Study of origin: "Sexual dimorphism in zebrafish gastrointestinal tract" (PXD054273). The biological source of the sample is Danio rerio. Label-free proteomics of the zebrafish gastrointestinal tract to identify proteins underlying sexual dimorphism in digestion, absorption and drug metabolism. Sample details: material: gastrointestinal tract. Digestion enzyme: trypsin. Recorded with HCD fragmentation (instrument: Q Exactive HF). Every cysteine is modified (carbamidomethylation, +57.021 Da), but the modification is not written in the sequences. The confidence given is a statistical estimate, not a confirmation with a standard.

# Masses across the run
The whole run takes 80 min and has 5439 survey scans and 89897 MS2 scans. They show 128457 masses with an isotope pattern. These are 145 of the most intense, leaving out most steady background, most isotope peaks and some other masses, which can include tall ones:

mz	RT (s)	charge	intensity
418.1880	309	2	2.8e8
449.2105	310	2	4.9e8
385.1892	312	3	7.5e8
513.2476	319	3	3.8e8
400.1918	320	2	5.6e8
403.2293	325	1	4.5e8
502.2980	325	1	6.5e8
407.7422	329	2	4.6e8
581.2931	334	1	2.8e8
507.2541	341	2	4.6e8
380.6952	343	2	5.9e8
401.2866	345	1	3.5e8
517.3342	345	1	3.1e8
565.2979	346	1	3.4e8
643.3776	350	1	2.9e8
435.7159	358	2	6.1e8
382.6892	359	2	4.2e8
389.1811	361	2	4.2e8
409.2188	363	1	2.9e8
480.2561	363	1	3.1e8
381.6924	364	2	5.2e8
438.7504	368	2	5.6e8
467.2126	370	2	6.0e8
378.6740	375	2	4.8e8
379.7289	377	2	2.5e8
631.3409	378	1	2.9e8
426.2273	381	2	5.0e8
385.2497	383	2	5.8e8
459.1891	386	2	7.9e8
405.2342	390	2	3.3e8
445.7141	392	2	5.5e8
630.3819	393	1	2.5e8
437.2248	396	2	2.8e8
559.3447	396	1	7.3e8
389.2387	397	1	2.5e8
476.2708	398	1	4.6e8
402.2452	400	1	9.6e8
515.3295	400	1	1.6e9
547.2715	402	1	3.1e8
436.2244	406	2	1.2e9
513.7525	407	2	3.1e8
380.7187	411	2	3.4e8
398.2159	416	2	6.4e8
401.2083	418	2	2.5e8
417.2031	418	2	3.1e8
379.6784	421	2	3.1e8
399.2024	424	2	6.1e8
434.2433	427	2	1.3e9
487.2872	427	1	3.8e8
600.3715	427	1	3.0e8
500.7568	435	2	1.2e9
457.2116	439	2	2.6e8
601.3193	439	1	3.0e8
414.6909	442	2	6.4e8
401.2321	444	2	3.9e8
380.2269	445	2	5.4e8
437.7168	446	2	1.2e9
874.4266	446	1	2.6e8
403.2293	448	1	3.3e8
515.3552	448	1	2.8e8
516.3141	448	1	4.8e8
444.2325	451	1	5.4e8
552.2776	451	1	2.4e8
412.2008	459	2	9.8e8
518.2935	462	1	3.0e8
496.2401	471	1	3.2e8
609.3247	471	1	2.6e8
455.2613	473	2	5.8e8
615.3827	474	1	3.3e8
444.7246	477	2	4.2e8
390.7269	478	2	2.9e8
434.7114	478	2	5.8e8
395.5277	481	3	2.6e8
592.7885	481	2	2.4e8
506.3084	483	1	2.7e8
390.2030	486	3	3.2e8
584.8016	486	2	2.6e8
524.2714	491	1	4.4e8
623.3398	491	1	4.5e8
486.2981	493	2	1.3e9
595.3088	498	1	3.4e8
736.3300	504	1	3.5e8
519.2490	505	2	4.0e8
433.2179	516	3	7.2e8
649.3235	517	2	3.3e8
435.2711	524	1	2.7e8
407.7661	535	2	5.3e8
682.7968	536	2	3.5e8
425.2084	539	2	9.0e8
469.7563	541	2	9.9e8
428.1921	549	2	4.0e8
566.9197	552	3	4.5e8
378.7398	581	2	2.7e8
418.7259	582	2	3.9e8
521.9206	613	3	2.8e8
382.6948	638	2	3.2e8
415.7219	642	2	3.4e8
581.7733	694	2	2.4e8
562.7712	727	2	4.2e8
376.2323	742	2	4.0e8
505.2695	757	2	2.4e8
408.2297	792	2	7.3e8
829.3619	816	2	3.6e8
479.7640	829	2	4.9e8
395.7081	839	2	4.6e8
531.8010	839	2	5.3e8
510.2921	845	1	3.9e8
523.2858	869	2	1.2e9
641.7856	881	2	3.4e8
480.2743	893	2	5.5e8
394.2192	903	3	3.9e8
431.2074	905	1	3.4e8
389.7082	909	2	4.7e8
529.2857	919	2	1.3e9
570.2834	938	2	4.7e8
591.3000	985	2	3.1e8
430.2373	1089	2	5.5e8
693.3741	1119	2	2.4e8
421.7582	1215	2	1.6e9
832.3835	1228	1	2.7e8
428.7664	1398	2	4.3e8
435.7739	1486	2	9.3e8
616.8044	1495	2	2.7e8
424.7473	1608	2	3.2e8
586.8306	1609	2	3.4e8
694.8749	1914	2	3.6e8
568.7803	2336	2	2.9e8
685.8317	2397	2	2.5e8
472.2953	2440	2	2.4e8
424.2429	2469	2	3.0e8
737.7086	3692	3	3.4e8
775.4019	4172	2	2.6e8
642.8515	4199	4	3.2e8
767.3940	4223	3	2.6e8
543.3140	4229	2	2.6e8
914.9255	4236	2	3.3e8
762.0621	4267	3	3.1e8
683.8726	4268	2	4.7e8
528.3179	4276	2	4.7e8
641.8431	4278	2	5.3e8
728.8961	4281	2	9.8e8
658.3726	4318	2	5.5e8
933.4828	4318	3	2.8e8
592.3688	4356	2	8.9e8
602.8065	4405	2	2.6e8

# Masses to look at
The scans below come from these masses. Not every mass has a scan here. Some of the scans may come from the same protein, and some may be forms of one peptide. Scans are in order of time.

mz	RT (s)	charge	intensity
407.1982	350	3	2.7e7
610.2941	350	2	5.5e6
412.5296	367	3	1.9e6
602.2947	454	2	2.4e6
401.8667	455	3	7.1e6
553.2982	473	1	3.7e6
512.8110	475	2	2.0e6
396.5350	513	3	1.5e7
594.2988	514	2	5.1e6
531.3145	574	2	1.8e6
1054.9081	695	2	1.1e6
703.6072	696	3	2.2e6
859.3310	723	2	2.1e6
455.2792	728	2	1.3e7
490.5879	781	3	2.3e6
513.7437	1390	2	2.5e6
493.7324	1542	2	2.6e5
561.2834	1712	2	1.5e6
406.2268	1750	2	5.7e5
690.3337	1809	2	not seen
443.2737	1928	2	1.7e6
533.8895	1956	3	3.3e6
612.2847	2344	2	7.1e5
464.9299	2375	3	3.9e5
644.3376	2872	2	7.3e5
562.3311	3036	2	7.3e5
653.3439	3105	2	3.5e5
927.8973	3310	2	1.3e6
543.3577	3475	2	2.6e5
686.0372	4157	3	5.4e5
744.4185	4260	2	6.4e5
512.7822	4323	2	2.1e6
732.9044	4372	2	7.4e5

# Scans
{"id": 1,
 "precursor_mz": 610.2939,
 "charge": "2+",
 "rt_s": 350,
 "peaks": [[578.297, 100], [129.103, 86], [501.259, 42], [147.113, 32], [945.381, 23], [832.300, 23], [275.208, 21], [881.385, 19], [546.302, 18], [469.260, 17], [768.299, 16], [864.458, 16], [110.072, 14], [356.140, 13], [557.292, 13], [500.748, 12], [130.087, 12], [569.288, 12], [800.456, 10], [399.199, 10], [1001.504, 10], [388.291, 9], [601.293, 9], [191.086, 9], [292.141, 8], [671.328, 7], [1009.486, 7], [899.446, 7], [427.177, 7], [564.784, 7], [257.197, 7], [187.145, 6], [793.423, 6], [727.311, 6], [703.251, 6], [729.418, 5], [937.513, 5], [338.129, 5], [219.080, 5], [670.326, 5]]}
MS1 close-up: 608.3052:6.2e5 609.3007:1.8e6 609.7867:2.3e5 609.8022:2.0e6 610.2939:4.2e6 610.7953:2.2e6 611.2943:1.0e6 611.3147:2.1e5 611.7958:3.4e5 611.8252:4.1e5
Ions assigned: 147.113 -> y(1); 275.208 -> y(2); 388.291 -> y(3); 793.423 -> y(6); 864.458 -> y(7); 1001.504 -> y(8); 501.259 -> y(8)^2+; 219.080 -> b(2); 356.140 -> b(3); 427.177 -> b(4); 703.251 -> b(6); 832.300 -> b(7); 945.381 -> b(8); 129.103 -> y(1)-H2O; 130.087 -> y(1)-NH3; 257.197 -> y(2)-H2O; 729.418 -> y(6)-CH4SO; 800.456 -> y(7)-CH4SO; 937.513 -> y(8)-CH4SO; 469.260 -> y(8)-CH4SO^2+; 292.141 -> b(3)-CH4SO; 338.129 -> b(3)-H2O; 768.299 -> b(7)-CH4SO; 881.385 -> b(8)-CH4SO; 1009.486 -> b(9)-CH4SO; 191.086 -> a(2); 578.297 -> precursor-CH4SO^2+; 601.293 -> precursor-H2O^2+; 110.072 -> Imm-H
What it could be: {"M(+15.99)AHAM(+15.99)EEIKK": 0.99}
From: KH domain-containing, RNA-binding, signal transduction-associated protein 1 (khdrbs1b, Q6NW62)

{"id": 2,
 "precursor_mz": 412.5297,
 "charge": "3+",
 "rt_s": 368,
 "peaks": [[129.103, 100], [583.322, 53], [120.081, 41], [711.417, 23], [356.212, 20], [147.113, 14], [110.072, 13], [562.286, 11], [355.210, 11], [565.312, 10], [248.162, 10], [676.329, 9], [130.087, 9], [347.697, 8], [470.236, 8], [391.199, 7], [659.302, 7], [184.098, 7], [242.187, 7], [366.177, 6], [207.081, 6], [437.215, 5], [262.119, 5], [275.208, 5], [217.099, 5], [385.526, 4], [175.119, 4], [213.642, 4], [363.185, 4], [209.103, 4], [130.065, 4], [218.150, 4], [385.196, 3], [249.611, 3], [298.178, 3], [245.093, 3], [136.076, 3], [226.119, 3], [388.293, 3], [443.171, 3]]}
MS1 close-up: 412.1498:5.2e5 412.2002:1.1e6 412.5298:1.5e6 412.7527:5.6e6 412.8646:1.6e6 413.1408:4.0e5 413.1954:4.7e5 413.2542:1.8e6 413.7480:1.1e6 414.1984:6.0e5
Ions assigned: 147.113 -> y(1); 275.208 -> y(2); 388.293 -> y(3); 443.171 -> b(4); 129.103 -> y(1)-H2O; 130.087 -> y(1)-NH3; 207.081 -> a(2); 391.199 -> precursor-CH4SO^3+; 110.072 -> Imm-H
What it could be: {"M(+31.99)AHAM(+15.99)EEIKK": 0.35}
From: KH domain-containing, RNA-binding, signal transduction-associated protein 1 (khdrbs1b, Q6NW62), if the peptide is right

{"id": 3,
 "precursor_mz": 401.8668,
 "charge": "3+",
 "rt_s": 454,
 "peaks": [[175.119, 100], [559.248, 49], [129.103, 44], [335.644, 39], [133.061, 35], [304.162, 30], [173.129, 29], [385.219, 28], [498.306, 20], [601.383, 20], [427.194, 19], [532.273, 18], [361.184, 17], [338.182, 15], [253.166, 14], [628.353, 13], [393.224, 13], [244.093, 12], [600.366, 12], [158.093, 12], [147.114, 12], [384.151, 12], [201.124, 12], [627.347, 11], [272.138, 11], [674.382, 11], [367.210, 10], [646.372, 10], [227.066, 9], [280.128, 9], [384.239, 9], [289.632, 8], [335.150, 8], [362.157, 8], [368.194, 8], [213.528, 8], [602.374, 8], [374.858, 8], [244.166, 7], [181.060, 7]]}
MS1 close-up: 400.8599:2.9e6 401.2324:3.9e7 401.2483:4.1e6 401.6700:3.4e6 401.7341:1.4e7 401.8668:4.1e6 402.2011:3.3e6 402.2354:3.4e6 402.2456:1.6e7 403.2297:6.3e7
Ions assigned: 147.114 -> y(1); 646.372 -> y(5); 129.103 -> y(1)-H2O
What it could be: {"MAHAM(+15.99)EEIKK": 0.55}
From: KH domain-containing, RNA-binding, signal transduction-associated protein 1 (khdrbs1b, Q6NW62), if the peptide is right

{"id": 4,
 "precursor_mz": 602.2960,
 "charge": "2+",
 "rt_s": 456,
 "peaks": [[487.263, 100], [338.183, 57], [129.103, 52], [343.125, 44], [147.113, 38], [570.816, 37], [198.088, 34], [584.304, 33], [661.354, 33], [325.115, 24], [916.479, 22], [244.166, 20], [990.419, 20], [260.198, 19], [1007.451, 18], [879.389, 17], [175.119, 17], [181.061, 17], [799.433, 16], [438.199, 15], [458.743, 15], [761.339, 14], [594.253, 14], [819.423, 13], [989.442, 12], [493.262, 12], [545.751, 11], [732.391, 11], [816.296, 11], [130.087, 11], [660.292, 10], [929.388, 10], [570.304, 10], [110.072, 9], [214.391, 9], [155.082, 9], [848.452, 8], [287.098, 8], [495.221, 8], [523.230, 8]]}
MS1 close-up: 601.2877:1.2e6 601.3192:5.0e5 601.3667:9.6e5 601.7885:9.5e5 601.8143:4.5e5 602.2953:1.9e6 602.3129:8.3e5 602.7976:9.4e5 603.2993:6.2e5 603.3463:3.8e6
Compared with scan 1, this peptide measures about 16.00 Da lighter. The peaks in common include scan 1's y(1). Moved by the same mass, divided by the ion's charge: that scan's b(7) to 816.296, b(8) to 929.388, y(7) to 848.452, y(8)^2+ to 493.262.
Ions assigned: 147.113 -> y(1); 848.452 -> y(7); 493.262 -> y(8)^2+; 816.296 -> b(7); 929.388 -> b(8); 129.103 -> y(1)-H2O; 130.087 -> y(1)-NH3; 155.082 -> b(2)-CH4SO; 110.072 -> Imm-H
What it could be: {"M(+15.99)AHAMEEIKK": 0.90}
From: KH domain-containing, RNA-binding, signal transduction-associated protein 1 (khdrbs1b, Q6NW62)

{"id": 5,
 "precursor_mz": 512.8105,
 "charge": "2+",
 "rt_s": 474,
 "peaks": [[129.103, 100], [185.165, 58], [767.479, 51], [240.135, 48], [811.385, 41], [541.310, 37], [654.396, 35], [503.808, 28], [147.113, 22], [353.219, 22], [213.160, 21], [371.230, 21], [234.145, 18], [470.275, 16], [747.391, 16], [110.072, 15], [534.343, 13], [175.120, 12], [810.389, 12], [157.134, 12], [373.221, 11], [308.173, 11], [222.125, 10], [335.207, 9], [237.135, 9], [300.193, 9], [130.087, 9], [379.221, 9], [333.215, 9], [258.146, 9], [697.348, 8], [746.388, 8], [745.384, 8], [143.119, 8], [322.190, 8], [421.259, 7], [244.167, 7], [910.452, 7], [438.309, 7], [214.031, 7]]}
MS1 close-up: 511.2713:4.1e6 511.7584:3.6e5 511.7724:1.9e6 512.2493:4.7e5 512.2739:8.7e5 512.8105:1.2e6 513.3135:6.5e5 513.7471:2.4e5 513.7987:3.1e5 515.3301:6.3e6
Ions assigned: 147.113 -> y(1); 234.145 -> y(2); 333.215 -> y(3); 470.275 -> y(4); 541.310 -> y(5); 654.396 -> y(6); 767.479 -> y(7); 258.146 -> b(2); 371.230 -> b(3); 129.103 -> y(1)-H2O; 130.087 -> y(1)-NH3; 240.135 -> b(2)-H2O; 353.219 -> b(3)-H2O; 503.808 -> precursor-H2O^2+; 237.135 -> int(HV); 308.173 -> int(AHV); 322.190 -> int(IAH); 421.259 -> int(IAHV); 110.072 -> Imm-H
What it could be: {"EKLIAHVSK": 0.99}
From: L-lactate dehydrogenase A chain (ldha, Q9PVK5)

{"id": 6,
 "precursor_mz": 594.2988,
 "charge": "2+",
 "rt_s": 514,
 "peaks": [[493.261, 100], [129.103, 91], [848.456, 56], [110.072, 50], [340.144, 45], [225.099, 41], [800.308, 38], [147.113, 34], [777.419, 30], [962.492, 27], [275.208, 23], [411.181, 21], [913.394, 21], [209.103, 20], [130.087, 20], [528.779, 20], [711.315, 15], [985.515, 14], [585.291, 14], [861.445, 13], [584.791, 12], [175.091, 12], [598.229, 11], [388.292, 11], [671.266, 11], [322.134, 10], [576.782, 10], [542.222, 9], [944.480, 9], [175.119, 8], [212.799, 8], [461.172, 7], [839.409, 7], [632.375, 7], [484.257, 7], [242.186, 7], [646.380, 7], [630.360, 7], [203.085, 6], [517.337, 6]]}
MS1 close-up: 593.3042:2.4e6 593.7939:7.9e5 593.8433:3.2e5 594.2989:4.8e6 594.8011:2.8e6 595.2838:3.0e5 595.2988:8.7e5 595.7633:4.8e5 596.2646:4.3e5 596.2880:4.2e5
Compared with scan 4, this peptide measures about 15.99 Da lighter. The peaks in common include that scan's y(1), y(7) and y(8)^2+. Shifted by that mass: that scan's b(7) to 800.308, b(8) to 913.394.
Ions assigned: 147.113 -> y(1); 275.208 -> y(2); 388.292 -> y(3); 517.337 -> y(4); 646.380 -> y(5); 777.419 -> y(6); 848.456 -> y(7); 985.515 -> y(8); 493.261 -> y(8)^2+; 528.779 -> y(9)^2+; 203.085 -> b(2); 340.144 -> b(3); 411.181 -> b(4); 542.222 -> b(5); 671.266 -> b(6); 800.308 -> b(7); 913.394 -> b(8); 129.103 -> y(1)-H2O; 130.087 -> y(1)-NH3; 484.257 -> y(8)-H2O^2+; 322.134 -> b(3)-H2O; 175.091 -> a(2); 585.291 -> precursor-H2O^2+; 209.103 -> int(AH); 242.186 -> int(IK); 461.172 -> int(AMEE); 110.072 -> Imm-H
What it could be: {"MAHAMEEIKK": 0.99}
From: KH domain-containing, RNA-binding, signal transduction-associated protein 1 (khdrbs1b, Q6NW62)

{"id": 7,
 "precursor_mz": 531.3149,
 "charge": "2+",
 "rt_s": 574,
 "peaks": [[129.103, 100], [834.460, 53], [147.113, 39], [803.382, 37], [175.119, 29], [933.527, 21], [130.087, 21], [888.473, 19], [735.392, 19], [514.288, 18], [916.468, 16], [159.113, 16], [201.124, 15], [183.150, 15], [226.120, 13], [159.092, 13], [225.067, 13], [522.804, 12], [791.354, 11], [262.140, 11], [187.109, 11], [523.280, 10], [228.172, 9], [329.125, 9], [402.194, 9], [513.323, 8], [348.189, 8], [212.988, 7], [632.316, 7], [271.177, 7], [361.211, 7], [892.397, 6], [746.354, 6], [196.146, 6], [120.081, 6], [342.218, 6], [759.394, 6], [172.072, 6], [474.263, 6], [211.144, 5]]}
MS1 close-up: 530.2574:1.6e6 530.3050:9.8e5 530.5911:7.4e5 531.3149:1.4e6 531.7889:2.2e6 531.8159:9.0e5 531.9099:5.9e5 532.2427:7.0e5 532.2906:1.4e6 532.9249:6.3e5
Ions assigned: 147.113 -> y(1); 262.140 -> y(2); 361.211 -> y(3); 735.392 -> y(7); 834.460 -> y(8); 933.527 -> y(9); 228.172 -> b(2); 129.103 -> y(1)-H2O; 130.087 -> y(1)-NH3; 211.144 -> b(2)-NH3; 522.804 -> precursor-NH3^2+
What it could be: {"KVVSSSIVDK": 0.99}
From: 26S proteasome regulatory subunit 10B (psmc6, Q6DRD2)

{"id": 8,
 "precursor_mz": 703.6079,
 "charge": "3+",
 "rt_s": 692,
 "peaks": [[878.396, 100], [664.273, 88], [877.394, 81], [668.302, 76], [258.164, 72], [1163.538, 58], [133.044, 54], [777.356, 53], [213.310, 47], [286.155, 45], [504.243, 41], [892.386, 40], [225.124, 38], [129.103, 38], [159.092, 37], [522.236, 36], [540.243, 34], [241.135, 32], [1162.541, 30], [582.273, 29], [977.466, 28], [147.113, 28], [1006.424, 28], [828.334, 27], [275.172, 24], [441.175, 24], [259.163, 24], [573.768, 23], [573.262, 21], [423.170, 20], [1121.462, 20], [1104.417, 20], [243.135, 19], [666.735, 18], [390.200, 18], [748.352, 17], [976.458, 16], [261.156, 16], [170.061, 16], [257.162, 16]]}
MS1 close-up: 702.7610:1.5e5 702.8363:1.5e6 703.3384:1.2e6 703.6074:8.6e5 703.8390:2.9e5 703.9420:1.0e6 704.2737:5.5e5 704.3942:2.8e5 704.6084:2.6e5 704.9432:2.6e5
Ions assigned: 147.113 -> y(1); 275.172 -> y(2); 390.200 -> y(3); 504.243 -> y(4); 664.273 -> y(5); 777.356 -> y(6); 892.386 -> y(7); 1006.424 -> y(8); 1121.462 -> y(9); 441.175 -> b(4); 540.243 -> b(5); 668.302 -> b(6); 828.334 -> b(7); 666.735 -> b(11)^2+; 129.103 -> y(1)-H2O; 257.162 -> y(2)-H2O; 522.236 -> b(5)-H2O; 133.044 -> Imm-C(cam)
What it could be: {"TDHSVQCCDNDLCNDQK": 0.99}
From: Uncharacterized protein LOC566752 precursor (si:dkey-102g19.3, A0AB13A3T4)

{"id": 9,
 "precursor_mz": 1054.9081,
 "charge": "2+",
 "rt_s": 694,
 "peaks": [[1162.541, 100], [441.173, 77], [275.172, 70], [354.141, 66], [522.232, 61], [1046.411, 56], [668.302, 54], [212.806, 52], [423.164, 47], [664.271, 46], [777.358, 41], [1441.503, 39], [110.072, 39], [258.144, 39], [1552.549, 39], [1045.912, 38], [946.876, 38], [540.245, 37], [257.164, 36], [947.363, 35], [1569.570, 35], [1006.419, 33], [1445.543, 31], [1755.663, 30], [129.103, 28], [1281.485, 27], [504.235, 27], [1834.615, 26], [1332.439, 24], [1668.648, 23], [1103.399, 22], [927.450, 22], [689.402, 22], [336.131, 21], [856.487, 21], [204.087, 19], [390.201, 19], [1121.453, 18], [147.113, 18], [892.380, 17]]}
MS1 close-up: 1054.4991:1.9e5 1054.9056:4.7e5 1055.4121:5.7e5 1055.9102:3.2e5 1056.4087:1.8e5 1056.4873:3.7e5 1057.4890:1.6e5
The same neutral mass as scan 8, at another charge and at about the same time. Recurring here: scan 8's y(2), y(3), y(4), y(5), y(6), y(7), y(8) and y(9).
Ions assigned: 147.113 -> y(1); 275.172 -> y(2); 390.201 -> y(3); 504.235 -> y(4); 664.271 -> y(5); 777.358 -> y(6); 892.380 -> y(7); 1006.419 -> y(8); 1121.453 -> y(9); 1281.485 -> y(10); 1441.503 -> y(11); 1569.570 -> y(12); 1668.648 -> y(13); 1755.663 -> y(14); 946.876 -> y(15)^2+; 354.141 -> b(3); 441.173 -> b(4); 540.245 -> b(5); 668.302 -> b(6); 1103.399 -> b(9); 1332.439 -> b(11); 1445.543 -> b(12); 1834.615 -> b(15); 129.103 -> y(1)-H2O; 258.144 -> y(2)-NH3; 1552.549 -> y(12)-NH3; 336.131 -> b(3)-H2O; 423.164 -> b(4)-H2O; 522.232 -> b(5)-H2O; 1045.912 -> precursor-H2O^2+; 1046.411 -> precursor-NH3^2+; 110.072 -> Imm-H
What it could be: {"TDHSVQCCDNDLCNDQK": 0.99}
From: Uncharacterized protein LOC566752 precursor (si:dkey-102g19.3, A0AB13A3T4)

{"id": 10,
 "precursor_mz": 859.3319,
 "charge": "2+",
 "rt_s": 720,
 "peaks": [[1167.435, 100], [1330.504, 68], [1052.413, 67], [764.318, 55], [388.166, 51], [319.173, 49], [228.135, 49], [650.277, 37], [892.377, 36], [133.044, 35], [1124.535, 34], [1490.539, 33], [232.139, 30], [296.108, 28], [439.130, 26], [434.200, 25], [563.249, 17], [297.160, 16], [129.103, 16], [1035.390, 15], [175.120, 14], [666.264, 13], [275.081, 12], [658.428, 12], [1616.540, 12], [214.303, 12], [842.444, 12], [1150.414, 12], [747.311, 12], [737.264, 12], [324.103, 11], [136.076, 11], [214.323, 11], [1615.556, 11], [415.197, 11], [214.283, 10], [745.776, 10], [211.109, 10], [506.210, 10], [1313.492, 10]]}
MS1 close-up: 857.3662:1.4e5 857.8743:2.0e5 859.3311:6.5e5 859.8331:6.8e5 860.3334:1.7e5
Ions assigned: 175.120 -> y(1); 232.139 -> y(2); 319.173 -> y(3); 434.200 -> y(4); 563.249 -> y(5); 650.277 -> y(6); 764.318 -> y(7); 892.377 -> y(8); 1052.413 -> y(9); 1167.435 -> y(10); 1330.504 -> y(11); 1490.539 -> y(12); 745.776 -> y(12)^2+; 228.135 -> b(2); 388.166 -> b(3); 666.264 -> b(5); 1035.390 -> y(9)-NH3; 1150.414 -> y(10)-NH3; 1313.492 -> y(11)-NH3; 737.264 -> y(12)-NH3^2+; 211.109 -> b(2)-NH3; 275.081 -> int(NC); 296.108 -> int(CY-CO); 324.103 -> int(CY); 439.130 -> int(CYD); 133.044 -> Imm-C(cam); 136.076 -> Imm-Y
What it could be: {"LNCYDCQNSEDSGR": 0.99}
From: Uncharacterized protein LOC566752 precursor (si:dkey-102g19.3, A0AB13A3T4)

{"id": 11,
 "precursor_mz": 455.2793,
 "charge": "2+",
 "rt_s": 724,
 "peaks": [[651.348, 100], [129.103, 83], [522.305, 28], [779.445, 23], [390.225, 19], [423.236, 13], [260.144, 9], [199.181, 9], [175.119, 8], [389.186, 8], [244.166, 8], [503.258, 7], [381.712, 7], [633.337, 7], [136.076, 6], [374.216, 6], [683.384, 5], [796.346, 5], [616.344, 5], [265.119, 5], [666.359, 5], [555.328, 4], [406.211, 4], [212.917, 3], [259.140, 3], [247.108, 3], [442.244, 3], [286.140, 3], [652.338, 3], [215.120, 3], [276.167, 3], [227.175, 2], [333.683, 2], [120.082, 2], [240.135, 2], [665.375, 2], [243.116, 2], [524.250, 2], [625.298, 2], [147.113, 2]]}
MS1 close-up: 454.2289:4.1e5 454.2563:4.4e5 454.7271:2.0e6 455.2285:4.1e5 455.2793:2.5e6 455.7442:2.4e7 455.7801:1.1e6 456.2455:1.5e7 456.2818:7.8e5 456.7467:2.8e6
Ions assigned: 147.113 -> y(1); 442.244 -> y(4); 555.328 -> y(5); 683.384 -> y(6); 227.175 -> b(2); 129.103 -> y(1)-H2O; 665.375 -> y(6)-H2O; 666.359 -> y(6)-NH3; 333.683 -> y(6)-NH3^2+; 779.445 -> y(7)-NH3; 390.225 -> y(7)-NH3^2+; 199.181 -> a(2)
What it could be: {"LLQIASHK": 0.99}
From: a variant or close relative of Heterogeneous nuclear ribonucleoprotein U-like protein 1 (hnrnpul1l, A0A8M1RF06)
Probable co-eluting peptide: MKEVFTR (2+), giving 175.119 -> y(1); 260.144 -> b(2); 276.167 -> y(2); 389.186 -> b(3); 423.236 -> y(3); 522.305 -> y(4); 651.348 -> y(5)

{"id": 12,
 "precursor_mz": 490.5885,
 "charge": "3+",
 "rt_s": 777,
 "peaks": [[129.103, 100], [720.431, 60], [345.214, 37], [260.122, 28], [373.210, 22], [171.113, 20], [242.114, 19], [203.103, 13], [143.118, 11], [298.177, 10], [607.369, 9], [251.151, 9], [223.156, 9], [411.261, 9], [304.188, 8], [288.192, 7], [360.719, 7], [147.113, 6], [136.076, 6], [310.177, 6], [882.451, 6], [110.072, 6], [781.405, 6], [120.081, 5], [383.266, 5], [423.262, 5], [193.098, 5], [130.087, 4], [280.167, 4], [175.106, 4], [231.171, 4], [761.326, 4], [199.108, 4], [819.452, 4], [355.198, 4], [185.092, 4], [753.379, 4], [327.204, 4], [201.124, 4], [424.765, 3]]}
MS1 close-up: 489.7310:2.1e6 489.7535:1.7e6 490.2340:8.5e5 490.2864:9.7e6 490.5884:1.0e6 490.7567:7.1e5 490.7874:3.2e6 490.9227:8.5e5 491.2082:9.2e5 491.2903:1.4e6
Ions assigned: 607.369 -> y(5); 304.188 -> y(5)^2+; 819.452 -> y(7); 251.151 -> b(2); 223.156 -> a(2); 110.072 -> Imm-H
What it could be: {"HLPSSEPDPHVVR": 0.90}
From: Heterogeneous nuclear ribonucleoprotein U-like protein 1 (hnrnpul1l, A0A8M1RF06)

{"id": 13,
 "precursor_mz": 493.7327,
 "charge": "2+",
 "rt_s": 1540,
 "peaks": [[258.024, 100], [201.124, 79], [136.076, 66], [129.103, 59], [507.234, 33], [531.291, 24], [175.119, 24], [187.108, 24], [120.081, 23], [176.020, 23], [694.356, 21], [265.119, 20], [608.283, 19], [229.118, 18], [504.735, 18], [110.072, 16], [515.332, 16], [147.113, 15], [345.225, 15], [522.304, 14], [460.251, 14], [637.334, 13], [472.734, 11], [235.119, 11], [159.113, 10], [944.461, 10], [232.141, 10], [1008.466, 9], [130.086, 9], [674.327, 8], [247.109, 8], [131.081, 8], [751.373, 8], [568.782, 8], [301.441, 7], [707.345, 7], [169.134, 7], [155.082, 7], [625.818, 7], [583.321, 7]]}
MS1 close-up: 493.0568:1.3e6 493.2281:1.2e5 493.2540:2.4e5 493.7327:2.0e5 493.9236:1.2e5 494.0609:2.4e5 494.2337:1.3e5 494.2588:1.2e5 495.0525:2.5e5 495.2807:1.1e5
Ions assigned: 175.119 -> y(1); 232.141 -> y(2); 345.225 -> y(3); 460.251 -> y(4); 531.291 -> y(5); 694.356 -> y(6); 265.119 -> a(2); 136.076 -> Imm-Y
What it could be: {"EYYADLGR": 0.99}
From: F-box only protein 3 (fbxo3, F1R287)

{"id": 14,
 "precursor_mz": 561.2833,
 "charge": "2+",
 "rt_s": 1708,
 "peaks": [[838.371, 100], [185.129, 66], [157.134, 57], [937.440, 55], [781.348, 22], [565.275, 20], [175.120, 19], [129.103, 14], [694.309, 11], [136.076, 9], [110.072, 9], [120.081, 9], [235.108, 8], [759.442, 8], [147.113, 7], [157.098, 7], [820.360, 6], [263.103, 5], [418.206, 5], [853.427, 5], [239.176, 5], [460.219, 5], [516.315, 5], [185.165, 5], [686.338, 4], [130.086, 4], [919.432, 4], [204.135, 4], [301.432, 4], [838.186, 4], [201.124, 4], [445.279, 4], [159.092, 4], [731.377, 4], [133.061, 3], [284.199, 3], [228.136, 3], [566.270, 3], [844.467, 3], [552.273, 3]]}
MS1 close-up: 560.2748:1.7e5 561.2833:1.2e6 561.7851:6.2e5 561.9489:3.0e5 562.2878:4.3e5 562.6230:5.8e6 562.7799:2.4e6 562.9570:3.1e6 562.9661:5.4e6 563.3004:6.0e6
Ions assigned: 175.120 -> y(1); 418.206 -> y(3); 565.275 -> y(4); 781.348 -> y(6); 838.371 -> y(7); 937.440 -> y(8); 185.129 -> b(2); 284.199 -> b(3); 820.360 -> y(7)-H2O; 919.432 -> y(8)-H2O; 460.219 -> y(8)-H2O^2+; 157.134 -> a(2); 129.103 -> int(VG-CO); 157.098 -> int(VG); 120.081 -> Imm-F
What it could be: {"ALVGSEFQDR": 0.99}
From: Myg1 exonuclease (myg1, A0A140LG01)

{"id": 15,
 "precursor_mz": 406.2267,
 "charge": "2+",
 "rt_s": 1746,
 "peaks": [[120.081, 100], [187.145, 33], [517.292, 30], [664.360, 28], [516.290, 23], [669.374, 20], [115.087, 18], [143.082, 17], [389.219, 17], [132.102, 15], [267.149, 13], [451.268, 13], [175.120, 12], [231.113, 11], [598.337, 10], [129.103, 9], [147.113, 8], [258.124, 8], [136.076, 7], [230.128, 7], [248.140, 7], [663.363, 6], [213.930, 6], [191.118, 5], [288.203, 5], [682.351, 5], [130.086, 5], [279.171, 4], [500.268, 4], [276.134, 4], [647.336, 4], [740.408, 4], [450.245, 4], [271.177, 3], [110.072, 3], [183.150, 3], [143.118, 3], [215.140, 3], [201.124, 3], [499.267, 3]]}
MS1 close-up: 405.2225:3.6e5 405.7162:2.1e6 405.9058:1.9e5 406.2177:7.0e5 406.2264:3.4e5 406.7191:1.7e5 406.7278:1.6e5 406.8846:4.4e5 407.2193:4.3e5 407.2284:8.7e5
Ions assigned: 175.120 -> y(1); 288.203 -> y(2); 451.268 -> y(3); 598.337 -> y(4); 669.374 -> y(5); 740.408 -> y(6); 143.082 -> b(2); 271.177 -> y(2)-NH3; 115.087 -> a(2); 120.081 -> Imm-F; 136.076 -> Imm-Y
What it could be: {"AAAFYIR": 0.99}
From: MAU2 chromatid cohesion factor homolog isoform X1 (mau2, A0AC58I2I8)

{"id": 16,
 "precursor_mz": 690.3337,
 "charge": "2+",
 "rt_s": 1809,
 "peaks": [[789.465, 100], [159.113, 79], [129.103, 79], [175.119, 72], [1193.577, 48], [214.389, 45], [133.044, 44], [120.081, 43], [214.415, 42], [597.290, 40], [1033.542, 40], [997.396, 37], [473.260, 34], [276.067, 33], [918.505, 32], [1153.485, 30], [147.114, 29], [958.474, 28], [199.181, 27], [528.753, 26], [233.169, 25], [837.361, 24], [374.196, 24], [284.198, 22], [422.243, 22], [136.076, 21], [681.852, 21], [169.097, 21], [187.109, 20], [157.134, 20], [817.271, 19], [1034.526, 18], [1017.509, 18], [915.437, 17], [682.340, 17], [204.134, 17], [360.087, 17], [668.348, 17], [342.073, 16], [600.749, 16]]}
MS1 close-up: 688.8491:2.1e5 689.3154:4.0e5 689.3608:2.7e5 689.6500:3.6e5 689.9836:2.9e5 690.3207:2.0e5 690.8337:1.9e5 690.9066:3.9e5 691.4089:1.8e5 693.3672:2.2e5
Ions assigned: 175.119 -> y(1); 789.465 -> y(6); 918.505 -> y(7); 1033.542 -> y(8); 1193.577 -> y(9); 597.290 -> y(9)^2+; 187.109 -> b(2); 169.097 -> b(2)-H2O; 159.113 -> a(2); 120.081 -> Imm-F; 133.044 -> Imm-C(cam)
What it could be: {"SVCDEPEIFKR": 0.85}
From: Uncharacterized protein LOC566752 precursor (si:dkey-102g19.3, A0AB13A3T4)

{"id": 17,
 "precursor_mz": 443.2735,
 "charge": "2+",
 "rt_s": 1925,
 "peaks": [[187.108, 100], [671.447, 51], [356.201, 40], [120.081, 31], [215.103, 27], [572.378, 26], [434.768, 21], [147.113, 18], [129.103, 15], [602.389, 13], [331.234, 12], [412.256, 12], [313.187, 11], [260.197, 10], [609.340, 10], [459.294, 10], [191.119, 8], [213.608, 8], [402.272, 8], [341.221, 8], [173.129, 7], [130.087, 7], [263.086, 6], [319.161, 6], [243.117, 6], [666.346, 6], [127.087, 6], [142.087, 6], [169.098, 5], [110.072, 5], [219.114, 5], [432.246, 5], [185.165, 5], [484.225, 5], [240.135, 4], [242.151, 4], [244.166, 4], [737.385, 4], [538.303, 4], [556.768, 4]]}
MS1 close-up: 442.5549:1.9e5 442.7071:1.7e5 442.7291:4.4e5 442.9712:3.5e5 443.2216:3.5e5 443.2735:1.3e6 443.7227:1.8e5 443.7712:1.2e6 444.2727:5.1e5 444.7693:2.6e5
Ions assigned: 147.113 -> y(1); 260.197 -> y(2); 331.234 -> y(3); 459.294 -> y(4); 572.378 -> y(5); 671.447 -> y(6); 215.103 -> b(2); 129.103 -> y(1)-H2O; 130.087 -> y(1)-NH3; 187.108 -> a(2); 242.151 -> int(LQ); 313.187 -> int(LQA); 341.221 -> int(VLQ); 412.256 -> int(VLQA)
What it could be: {"DVVLQAIK": 0.99}
From: Myg1 exonuclease (myg1, A0A140LG01)

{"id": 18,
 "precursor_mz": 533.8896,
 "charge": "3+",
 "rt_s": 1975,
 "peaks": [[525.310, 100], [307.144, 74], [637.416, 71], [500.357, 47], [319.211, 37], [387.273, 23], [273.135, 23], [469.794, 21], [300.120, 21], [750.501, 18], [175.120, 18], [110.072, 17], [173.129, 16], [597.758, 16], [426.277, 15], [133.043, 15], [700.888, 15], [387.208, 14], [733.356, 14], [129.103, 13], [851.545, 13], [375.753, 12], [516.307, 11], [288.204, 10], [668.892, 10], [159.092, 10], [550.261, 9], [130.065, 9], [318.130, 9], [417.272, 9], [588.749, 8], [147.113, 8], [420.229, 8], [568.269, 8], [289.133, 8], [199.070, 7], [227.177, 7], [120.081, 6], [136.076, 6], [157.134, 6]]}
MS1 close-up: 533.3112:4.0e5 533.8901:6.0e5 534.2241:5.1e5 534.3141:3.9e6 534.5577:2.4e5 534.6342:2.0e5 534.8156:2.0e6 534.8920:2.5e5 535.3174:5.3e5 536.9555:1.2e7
Ions assigned: no ion series assigned
What it could be: none found

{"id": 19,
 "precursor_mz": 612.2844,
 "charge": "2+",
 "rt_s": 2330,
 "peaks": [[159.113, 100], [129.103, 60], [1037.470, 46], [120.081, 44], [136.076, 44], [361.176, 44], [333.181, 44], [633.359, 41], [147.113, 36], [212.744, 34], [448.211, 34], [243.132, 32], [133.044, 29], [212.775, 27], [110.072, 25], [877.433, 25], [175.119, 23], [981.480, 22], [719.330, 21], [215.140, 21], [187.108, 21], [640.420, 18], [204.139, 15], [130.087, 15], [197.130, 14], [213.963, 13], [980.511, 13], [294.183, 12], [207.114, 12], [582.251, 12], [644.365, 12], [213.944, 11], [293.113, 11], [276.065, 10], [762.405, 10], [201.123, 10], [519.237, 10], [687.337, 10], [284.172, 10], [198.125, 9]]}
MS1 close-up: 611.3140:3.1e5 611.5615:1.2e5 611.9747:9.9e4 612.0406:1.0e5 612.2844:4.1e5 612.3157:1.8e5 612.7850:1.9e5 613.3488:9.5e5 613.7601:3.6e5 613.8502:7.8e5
Compared with scan 16, this peptide measures about 156.10 Da lighter. The peaks in common include that scan's b(2). Shifted by that mass, divided by the ion's charge: that scan's y(6) to 633.359 (y(5) here), y(7) to 762.405 (y(6) here), y(8) to 877.433 (y(7) here), y(9) to 1037.470 (y(8) here), y(9)^2+ to 519.237 (y(8)^2+ here).
Ions assigned: 147.113 -> y(1); 294.183 -> y(2); 633.359 -> y(5); 762.405 -> y(6); 877.433 -> y(7); 1037.470 -> y(8); 519.237 -> y(8)^2+; 187.108 -> b(2); 129.103 -> y(1)-H2O; 130.087 -> y(1)-NH3; 159.113 -> a(2); 120.081 -> Imm-F; 133.044 -> Imm-C(cam)
What it could be: {"SVCDEPEIFK": 0.99}
From: Uncharacterized protein LOC566752 precursor (si:dkey-102g19.3, A0AB13A3T4)

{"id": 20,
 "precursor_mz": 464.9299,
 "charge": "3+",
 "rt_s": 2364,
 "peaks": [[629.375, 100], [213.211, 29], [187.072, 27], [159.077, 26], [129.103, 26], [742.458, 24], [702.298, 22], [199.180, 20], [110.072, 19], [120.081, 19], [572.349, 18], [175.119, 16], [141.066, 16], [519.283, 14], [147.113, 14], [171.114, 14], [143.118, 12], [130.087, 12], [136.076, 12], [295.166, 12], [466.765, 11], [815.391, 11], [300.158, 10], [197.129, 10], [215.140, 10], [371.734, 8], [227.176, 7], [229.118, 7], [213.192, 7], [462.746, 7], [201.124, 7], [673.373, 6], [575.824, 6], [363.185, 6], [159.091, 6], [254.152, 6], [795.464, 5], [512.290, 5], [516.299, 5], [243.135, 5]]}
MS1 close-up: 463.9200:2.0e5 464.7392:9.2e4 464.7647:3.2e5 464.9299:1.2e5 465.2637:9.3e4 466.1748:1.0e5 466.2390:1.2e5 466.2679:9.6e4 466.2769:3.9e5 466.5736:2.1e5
Ions assigned: 175.119 -> y(1); 673.373 -> y(5); 462.746 -> y(7)^2+; 519.283 -> y(8)^2+; 575.824 -> y(9)^2+; 243.135 -> b(2); 215.140 -> a(2); 110.072 -> Imm-H; 120.081 -> Imm-F
What it could be: {"ELILNHTHIFR": 0.99}
From: Arf-GAP with Rho-GAP domain, ANK repeat and PH domain-containing protein 1 (LOC100005008, E7F871)

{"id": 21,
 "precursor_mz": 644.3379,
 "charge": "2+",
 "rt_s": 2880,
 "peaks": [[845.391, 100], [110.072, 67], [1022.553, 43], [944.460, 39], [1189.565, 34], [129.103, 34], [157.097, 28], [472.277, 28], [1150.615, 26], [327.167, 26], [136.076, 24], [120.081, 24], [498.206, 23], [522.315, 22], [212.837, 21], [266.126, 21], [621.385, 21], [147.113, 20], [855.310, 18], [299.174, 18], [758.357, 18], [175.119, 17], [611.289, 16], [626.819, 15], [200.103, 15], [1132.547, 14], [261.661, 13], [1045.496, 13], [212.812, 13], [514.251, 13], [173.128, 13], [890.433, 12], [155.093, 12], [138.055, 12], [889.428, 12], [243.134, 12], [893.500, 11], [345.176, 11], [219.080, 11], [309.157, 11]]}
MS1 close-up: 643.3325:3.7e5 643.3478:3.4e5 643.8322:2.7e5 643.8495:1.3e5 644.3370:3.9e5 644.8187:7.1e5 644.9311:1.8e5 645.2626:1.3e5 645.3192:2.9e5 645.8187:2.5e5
Ions assigned: 175.119 -> y(1); 1022.553 -> y(8); 1150.615 -> y(9); 266.126 -> b(2); 758.357 -> b(6); 110.072 -> Imm-H; 136.076 -> Imm-Y
What it could be: {"HQELYSLLER": 0.99}
From: MAU2 chromatid cohesion factor homolog isoform X1 (mau2, A0AC58I2I8)

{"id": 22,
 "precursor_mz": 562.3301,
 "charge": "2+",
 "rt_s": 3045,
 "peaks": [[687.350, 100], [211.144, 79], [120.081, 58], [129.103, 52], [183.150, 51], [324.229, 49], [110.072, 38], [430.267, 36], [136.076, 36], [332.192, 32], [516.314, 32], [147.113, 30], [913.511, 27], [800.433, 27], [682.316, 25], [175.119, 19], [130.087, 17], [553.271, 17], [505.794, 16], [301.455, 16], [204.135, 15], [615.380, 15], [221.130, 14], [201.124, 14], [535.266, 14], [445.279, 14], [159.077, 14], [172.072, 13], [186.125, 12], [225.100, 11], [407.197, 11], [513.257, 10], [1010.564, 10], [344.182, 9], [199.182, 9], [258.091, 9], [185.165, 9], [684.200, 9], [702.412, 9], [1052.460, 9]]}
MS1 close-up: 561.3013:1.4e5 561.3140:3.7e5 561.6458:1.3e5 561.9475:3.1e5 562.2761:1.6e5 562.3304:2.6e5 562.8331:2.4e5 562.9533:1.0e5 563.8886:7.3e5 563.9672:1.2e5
Ions assigned: 147.113 -> y(1); 430.267 -> y(4); 687.350 -> y(6); 344.182 -> y(6)^2+; 800.433 -> y(7); 913.511 -> y(8); 1010.564 -> y(9); 505.794 -> y(9)^2+; 211.144 -> b(2); 324.229 -> b(3); 129.103 -> y(1)-H2O; 130.087 -> y(1)-NH3; 183.150 -> a(2); 258.091 -> int(PC)
What it could be: {"LPLLPCPVSK": 0.99}
From: N-acetylneuraminate lyase (npl, Q6NYR8)
Probable co-eluting peptide: HSLSQEENGSVAIGAGK (3+), giving 204.135 -> y(2); 225.100 -> b(2); 332.192 -> y(4); 445.279 -> y(5); 516.314 -> y(6); 553.271 -> b(5); 615.380 -> y(7); 682.316 -> b(6); 702.412 -> y(8)

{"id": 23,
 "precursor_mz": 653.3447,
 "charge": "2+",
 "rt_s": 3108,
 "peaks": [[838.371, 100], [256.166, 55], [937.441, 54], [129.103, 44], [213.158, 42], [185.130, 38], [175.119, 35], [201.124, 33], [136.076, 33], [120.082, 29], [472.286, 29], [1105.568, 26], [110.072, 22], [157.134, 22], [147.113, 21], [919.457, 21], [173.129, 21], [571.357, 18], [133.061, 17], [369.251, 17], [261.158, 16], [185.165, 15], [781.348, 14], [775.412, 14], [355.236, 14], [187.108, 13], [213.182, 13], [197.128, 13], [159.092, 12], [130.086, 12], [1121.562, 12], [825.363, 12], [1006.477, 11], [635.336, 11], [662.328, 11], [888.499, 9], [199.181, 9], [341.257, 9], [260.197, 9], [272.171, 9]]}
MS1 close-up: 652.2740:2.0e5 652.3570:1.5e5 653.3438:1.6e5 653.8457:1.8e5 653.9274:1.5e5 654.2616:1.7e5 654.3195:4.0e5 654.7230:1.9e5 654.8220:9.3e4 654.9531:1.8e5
Relative to scan 14, this peptide measures about 184.12 Da heavier. Recurring here: that scan's b(2), y(1), y(6), y(7) and y(8).
Ions assigned: 175.119 -> y(1); 781.348 -> y(6); 838.371 -> y(7); 937.441 -> y(8); 1121.562 -> y(10); 185.130 -> b(2); 256.166 -> b(3); 369.251 -> b(4); 157.134 -> a(2); 341.257 -> a(4); 120.082 -> Imm-F
What it could be: {"ALALVGSEFQDR": 0.99}
From: Myg1 exonuclease (myg1, A0A140LG01)

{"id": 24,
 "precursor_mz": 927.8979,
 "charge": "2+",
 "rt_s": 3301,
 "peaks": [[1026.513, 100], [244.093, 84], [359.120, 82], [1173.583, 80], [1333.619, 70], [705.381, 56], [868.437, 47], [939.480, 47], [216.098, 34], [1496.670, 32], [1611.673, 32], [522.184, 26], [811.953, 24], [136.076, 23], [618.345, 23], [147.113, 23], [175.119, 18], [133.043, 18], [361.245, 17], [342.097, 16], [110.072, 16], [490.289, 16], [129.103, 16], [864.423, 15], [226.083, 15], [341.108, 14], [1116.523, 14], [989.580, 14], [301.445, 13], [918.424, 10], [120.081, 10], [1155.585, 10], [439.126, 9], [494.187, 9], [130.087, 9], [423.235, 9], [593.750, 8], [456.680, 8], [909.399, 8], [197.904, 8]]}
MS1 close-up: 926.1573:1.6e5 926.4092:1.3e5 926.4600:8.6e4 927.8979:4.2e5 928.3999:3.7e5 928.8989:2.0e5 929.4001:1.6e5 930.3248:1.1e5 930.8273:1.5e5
Ions assigned: 147.113 -> y(1); 361.245 -> y(3); 490.289 -> y(4); 618.345 -> y(6); 705.381 -> y(7); 868.437 -> y(8); 939.480 -> y(9); 1026.513 -> y(10); 1173.583 -> y(11); 1333.619 -> y(12); 1496.670 -> y(13); 244.093 -> b(2); 359.120 -> b(3); 522.184 -> b(4); 129.103 -> y(1)-H2O; 130.087 -> y(1)-NH3; 226.083 -> b(2)-H2O; 341.108 -> b(3)-H2O; 342.097 -> b(3)-NH3; 216.098 -> a(2); 494.187 -> a(4); 439.126 -> int(DYC); 120.081 -> Imm-F; 133.043 -> Imm-C(cam); 136.076 -> Imm-Y
What it could be: {"NEDYCFSAYSGAETLK": 0.99}
From: Uncharacterized protein LOC566752 precursor (si:dkey-102g19.3, A0AB13A3T4)

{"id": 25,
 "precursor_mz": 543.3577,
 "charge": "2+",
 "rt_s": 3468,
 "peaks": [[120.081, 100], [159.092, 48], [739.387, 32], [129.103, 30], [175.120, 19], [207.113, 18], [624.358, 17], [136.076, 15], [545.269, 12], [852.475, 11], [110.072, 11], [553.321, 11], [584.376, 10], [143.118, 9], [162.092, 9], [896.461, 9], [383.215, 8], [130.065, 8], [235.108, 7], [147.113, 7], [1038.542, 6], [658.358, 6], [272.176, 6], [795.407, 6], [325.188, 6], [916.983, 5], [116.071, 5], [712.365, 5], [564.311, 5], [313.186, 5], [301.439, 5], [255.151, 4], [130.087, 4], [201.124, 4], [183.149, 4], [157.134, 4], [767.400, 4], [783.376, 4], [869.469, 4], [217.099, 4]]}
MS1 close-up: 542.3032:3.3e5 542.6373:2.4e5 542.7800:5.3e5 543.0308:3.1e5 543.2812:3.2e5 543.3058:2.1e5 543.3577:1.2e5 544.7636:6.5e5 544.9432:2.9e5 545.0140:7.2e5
Ions assigned: 147.113 -> y(1); 584.376 -> y(5); 129.103 -> y(1)-H2O; 130.087 -> y(1)-NH3; 325.188 -> int(IPN); 120.081 -> Imm-F
What it could be: {"KFIIPNIIK": 0.40}
From: L-lactate dehydrogenase A chain (ldha, Q9PVK5), if the peptide is right

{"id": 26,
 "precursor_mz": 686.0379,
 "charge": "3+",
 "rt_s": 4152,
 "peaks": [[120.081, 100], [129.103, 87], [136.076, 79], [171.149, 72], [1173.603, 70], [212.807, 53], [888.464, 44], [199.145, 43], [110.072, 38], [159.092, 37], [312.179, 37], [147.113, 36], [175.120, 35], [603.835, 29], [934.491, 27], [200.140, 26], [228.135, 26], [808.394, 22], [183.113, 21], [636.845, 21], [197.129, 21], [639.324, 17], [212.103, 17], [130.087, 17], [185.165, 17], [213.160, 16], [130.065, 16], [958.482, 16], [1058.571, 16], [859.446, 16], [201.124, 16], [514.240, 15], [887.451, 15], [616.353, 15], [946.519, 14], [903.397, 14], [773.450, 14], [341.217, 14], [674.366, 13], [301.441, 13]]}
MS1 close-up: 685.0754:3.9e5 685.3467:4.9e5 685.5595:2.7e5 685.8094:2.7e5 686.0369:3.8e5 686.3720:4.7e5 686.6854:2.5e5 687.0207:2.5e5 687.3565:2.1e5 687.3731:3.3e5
Ions assigned: no ion series assigned
What it could be: unassigned

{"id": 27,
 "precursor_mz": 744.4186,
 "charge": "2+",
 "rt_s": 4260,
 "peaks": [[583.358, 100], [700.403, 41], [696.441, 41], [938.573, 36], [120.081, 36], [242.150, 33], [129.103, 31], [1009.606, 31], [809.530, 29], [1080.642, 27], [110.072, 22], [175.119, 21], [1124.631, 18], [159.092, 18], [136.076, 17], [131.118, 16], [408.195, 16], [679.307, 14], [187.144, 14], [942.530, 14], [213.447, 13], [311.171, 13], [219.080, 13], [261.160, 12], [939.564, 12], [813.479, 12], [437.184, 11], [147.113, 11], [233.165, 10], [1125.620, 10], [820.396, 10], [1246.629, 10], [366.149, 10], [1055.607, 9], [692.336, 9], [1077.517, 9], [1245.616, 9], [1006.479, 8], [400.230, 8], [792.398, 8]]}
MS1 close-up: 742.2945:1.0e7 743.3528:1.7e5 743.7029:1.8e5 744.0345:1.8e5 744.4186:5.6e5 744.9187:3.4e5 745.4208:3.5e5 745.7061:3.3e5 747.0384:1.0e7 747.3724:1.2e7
Ions assigned: 175.119 -> y(1); 583.358 -> y(5); 696.441 -> y(6); 809.530 -> y(7); 938.573 -> y(8); 1009.606 -> y(9); 1080.642 -> y(10); 261.160 -> b(2); 408.195 -> b(3); 679.307 -> b(6); 792.398 -> b(7); 233.165 -> a(2); 219.080 -> int(M(+15.99)A); 366.149 -> int(FM(+15.99)A); 437.184 -> int(FM(+15.99)AA); 120.081 -> Imm-F
What it could be: {"IFM(+15.99)AAEILPPTLR": 0.99}
From: Ras GTPase-activating protein 1 (rasa1a, F1R3X3)

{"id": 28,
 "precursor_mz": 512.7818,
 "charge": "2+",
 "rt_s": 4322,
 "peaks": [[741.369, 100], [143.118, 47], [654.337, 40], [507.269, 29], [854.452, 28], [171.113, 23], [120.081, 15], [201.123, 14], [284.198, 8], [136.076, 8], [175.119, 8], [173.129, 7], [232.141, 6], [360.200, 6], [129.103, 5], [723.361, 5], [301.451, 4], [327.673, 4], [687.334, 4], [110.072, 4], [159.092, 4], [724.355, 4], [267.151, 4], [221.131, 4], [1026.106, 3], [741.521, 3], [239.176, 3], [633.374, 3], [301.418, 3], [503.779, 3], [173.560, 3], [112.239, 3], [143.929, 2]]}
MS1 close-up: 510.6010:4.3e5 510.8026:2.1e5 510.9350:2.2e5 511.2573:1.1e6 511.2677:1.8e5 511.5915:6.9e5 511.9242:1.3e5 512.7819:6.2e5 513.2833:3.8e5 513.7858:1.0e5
Ions assigned: 175.119 -> y(1); 232.141 -> y(2); 360.200 -> y(3); 507.269 -> y(4); 654.337 -> y(5); 327.673 -> y(5)^2+; 741.369 -> y(6); 854.452 -> y(7); 171.113 -> b(2); 284.198 -> b(3); 723.361 -> y(6)-H2O; 143.118 -> a(2); 503.779 -> precursor-H2O^2+; 173.129 -> int(LS-CO); 201.123 -> int(LS); 120.081 -> Imm-F
What it could be: {"GLLSFFQGR": 0.99}
From: MAU2 chromatid cohesion factor homolog isoform X1 (mau2, A0AC58I2I8)

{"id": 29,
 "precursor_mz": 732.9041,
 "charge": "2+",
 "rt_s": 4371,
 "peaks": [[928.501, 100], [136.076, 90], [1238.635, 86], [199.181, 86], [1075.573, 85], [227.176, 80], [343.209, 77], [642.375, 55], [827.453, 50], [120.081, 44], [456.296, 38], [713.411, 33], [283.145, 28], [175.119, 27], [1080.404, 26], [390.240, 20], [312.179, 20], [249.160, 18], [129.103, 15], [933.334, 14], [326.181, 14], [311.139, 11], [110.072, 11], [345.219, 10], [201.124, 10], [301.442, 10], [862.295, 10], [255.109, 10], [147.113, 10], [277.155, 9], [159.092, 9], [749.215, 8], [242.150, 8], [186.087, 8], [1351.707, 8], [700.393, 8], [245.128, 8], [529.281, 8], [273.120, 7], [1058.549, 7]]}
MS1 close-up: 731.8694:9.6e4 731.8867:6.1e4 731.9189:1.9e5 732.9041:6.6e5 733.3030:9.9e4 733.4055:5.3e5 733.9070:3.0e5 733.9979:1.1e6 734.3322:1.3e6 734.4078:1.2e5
Ions assigned: 175.119 -> y(1); 343.209 -> y(3); 456.296 -> y(4); 642.375 -> y(5); 713.411 -> y(6); 827.453 -> y(7); 928.501 -> y(8); 1075.573 -> y(9); 1238.635 -> y(10); 1351.707 -> y(11); 227.176 -> b(2); 390.240 -> b(3); 326.181 -> y(3)-NH3; 1058.549 -> y(9)-NH3; 529.281 -> y(9)-H2O^2+; 199.181 -> a(2); 186.087 -> int(NA); 249.160 -> int(LY-CO); 277.155 -> int(LY); 283.145 -> int(YF-CO); 311.139 -> int(YF); 120.081 -> Imm-F; 136.076 -> Imm-Y; 159.092 -> Imm-W
What it could be: {"LLYFTNAWLPAR": 0.99}
From: Myg1 exonuclease (myg1, A0A140LG01)

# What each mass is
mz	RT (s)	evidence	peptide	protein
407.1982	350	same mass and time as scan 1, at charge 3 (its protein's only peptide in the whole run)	M(+15.99)AHAM(+15.99)EEIKK	khdrbs1b (rests on one peptide)
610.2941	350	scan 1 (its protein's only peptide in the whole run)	M(+15.99)AHAM(+15.99)EEIKK	khdrbs1b (rests on one peptide)
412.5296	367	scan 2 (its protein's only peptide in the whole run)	M(+31.99)AHAM(+15.99)EEIKK (only a guess)	khdrbs1b, if the peptide is right (rests on one peptide)
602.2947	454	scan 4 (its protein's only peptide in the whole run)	M(+15.99)AHAMEEIKK	khdrbs1b (rests on one peptide)
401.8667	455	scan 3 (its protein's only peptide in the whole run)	MAHAM(+15.99)EEIKK (uncertain)	khdrbs1b, if the peptide is right (rests on one peptide)
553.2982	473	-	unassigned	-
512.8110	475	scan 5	EKLIAHVSK	ldha
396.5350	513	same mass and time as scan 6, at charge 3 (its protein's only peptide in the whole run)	MAHAMEEIKK	khdrbs1b (rests on one peptide)
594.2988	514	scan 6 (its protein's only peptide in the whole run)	MAHAMEEIKK	khdrbs1b (rests on one peptide)
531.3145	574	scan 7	KVVSSSIVDK	psmc6
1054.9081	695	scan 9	TDHSVQCCDNDLCNDQK	si:dkey-102g19.3
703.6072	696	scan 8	TDHSVQCCDNDLCNDQK	si:dkey-102g19.3
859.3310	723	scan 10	LNCYDCQNSEDSGR	si:dkey-102g19.3
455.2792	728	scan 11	LLQIASHK	a variant or close relative of hnrnpul1l
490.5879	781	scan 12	HLPSSEPDPHVVR	hnrnpul1l
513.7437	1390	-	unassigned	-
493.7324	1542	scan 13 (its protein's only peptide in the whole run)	EYYADLGR	fbxo3 (rests on one peptide)
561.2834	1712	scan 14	ALVGSEFQDR	myg1
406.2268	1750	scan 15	AAAFYIR	mau2
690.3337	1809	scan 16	SVCDEPEIFKR	si:dkey-102g19.3
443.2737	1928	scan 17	DVVLQAIK	myg1
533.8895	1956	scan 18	unassigned	-
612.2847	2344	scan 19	SVCDEPEIFK	si:dkey-102g19.3
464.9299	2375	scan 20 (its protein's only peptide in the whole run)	ELILNHTHIFR	Arf-GAP with Rho-GAP domain, ANK repeat and PH domain-containing protein 1 (E7F871) (rests on one peptide)
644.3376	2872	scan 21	HQELYSLLER	mau2
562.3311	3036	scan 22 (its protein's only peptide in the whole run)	LPLLPCPVSK	npl (rests on one peptide)
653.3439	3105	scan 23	ALALVGSEFQDR	myg1
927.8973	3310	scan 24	NEDYCFSAYSGAETLK	si:dkey-102g19.3
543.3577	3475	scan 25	KFIIPNIIK (only a guess)	ldha, if the peptide is right
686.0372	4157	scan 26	unassigned	-
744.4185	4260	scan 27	IFM(+15.99)AAEILPPTLR	rasa1a
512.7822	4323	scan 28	GLLSFFQGR	mau2
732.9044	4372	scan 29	LLYFTNAWLPAR	myg1

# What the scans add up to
- Scans 8, 9, 10, 16, 19 and 24: 5 peptides of Uncharacterized protein LOC566752 precursor (si:dkey-102g19.3, A0AB13A3T4). These scans cover residues 18-31, 83-99, 130-145 and 151-161 of its 199 residues.
- Scans 11 and 12: 2 peptides of Heterogeneous nuclear ribonucleoprotein U-like protein 1 (hnrnpul1l, A0A8M1RF06) or of its close relatives.
- Scans 14, 17, 23 and 29: 4 peptides of Myg1 exonuclease (myg1, A0A140LG01). These scans cover residues 229-260 of its 381 residues.
- Scans 15, 21 and 28: 3 peptides of MAU2 chromatid cohesion factor homolog isoform X1 (mau2, A0AC58I2I8). These scans cover residues 420-429 and 445-460 of its 599 residues.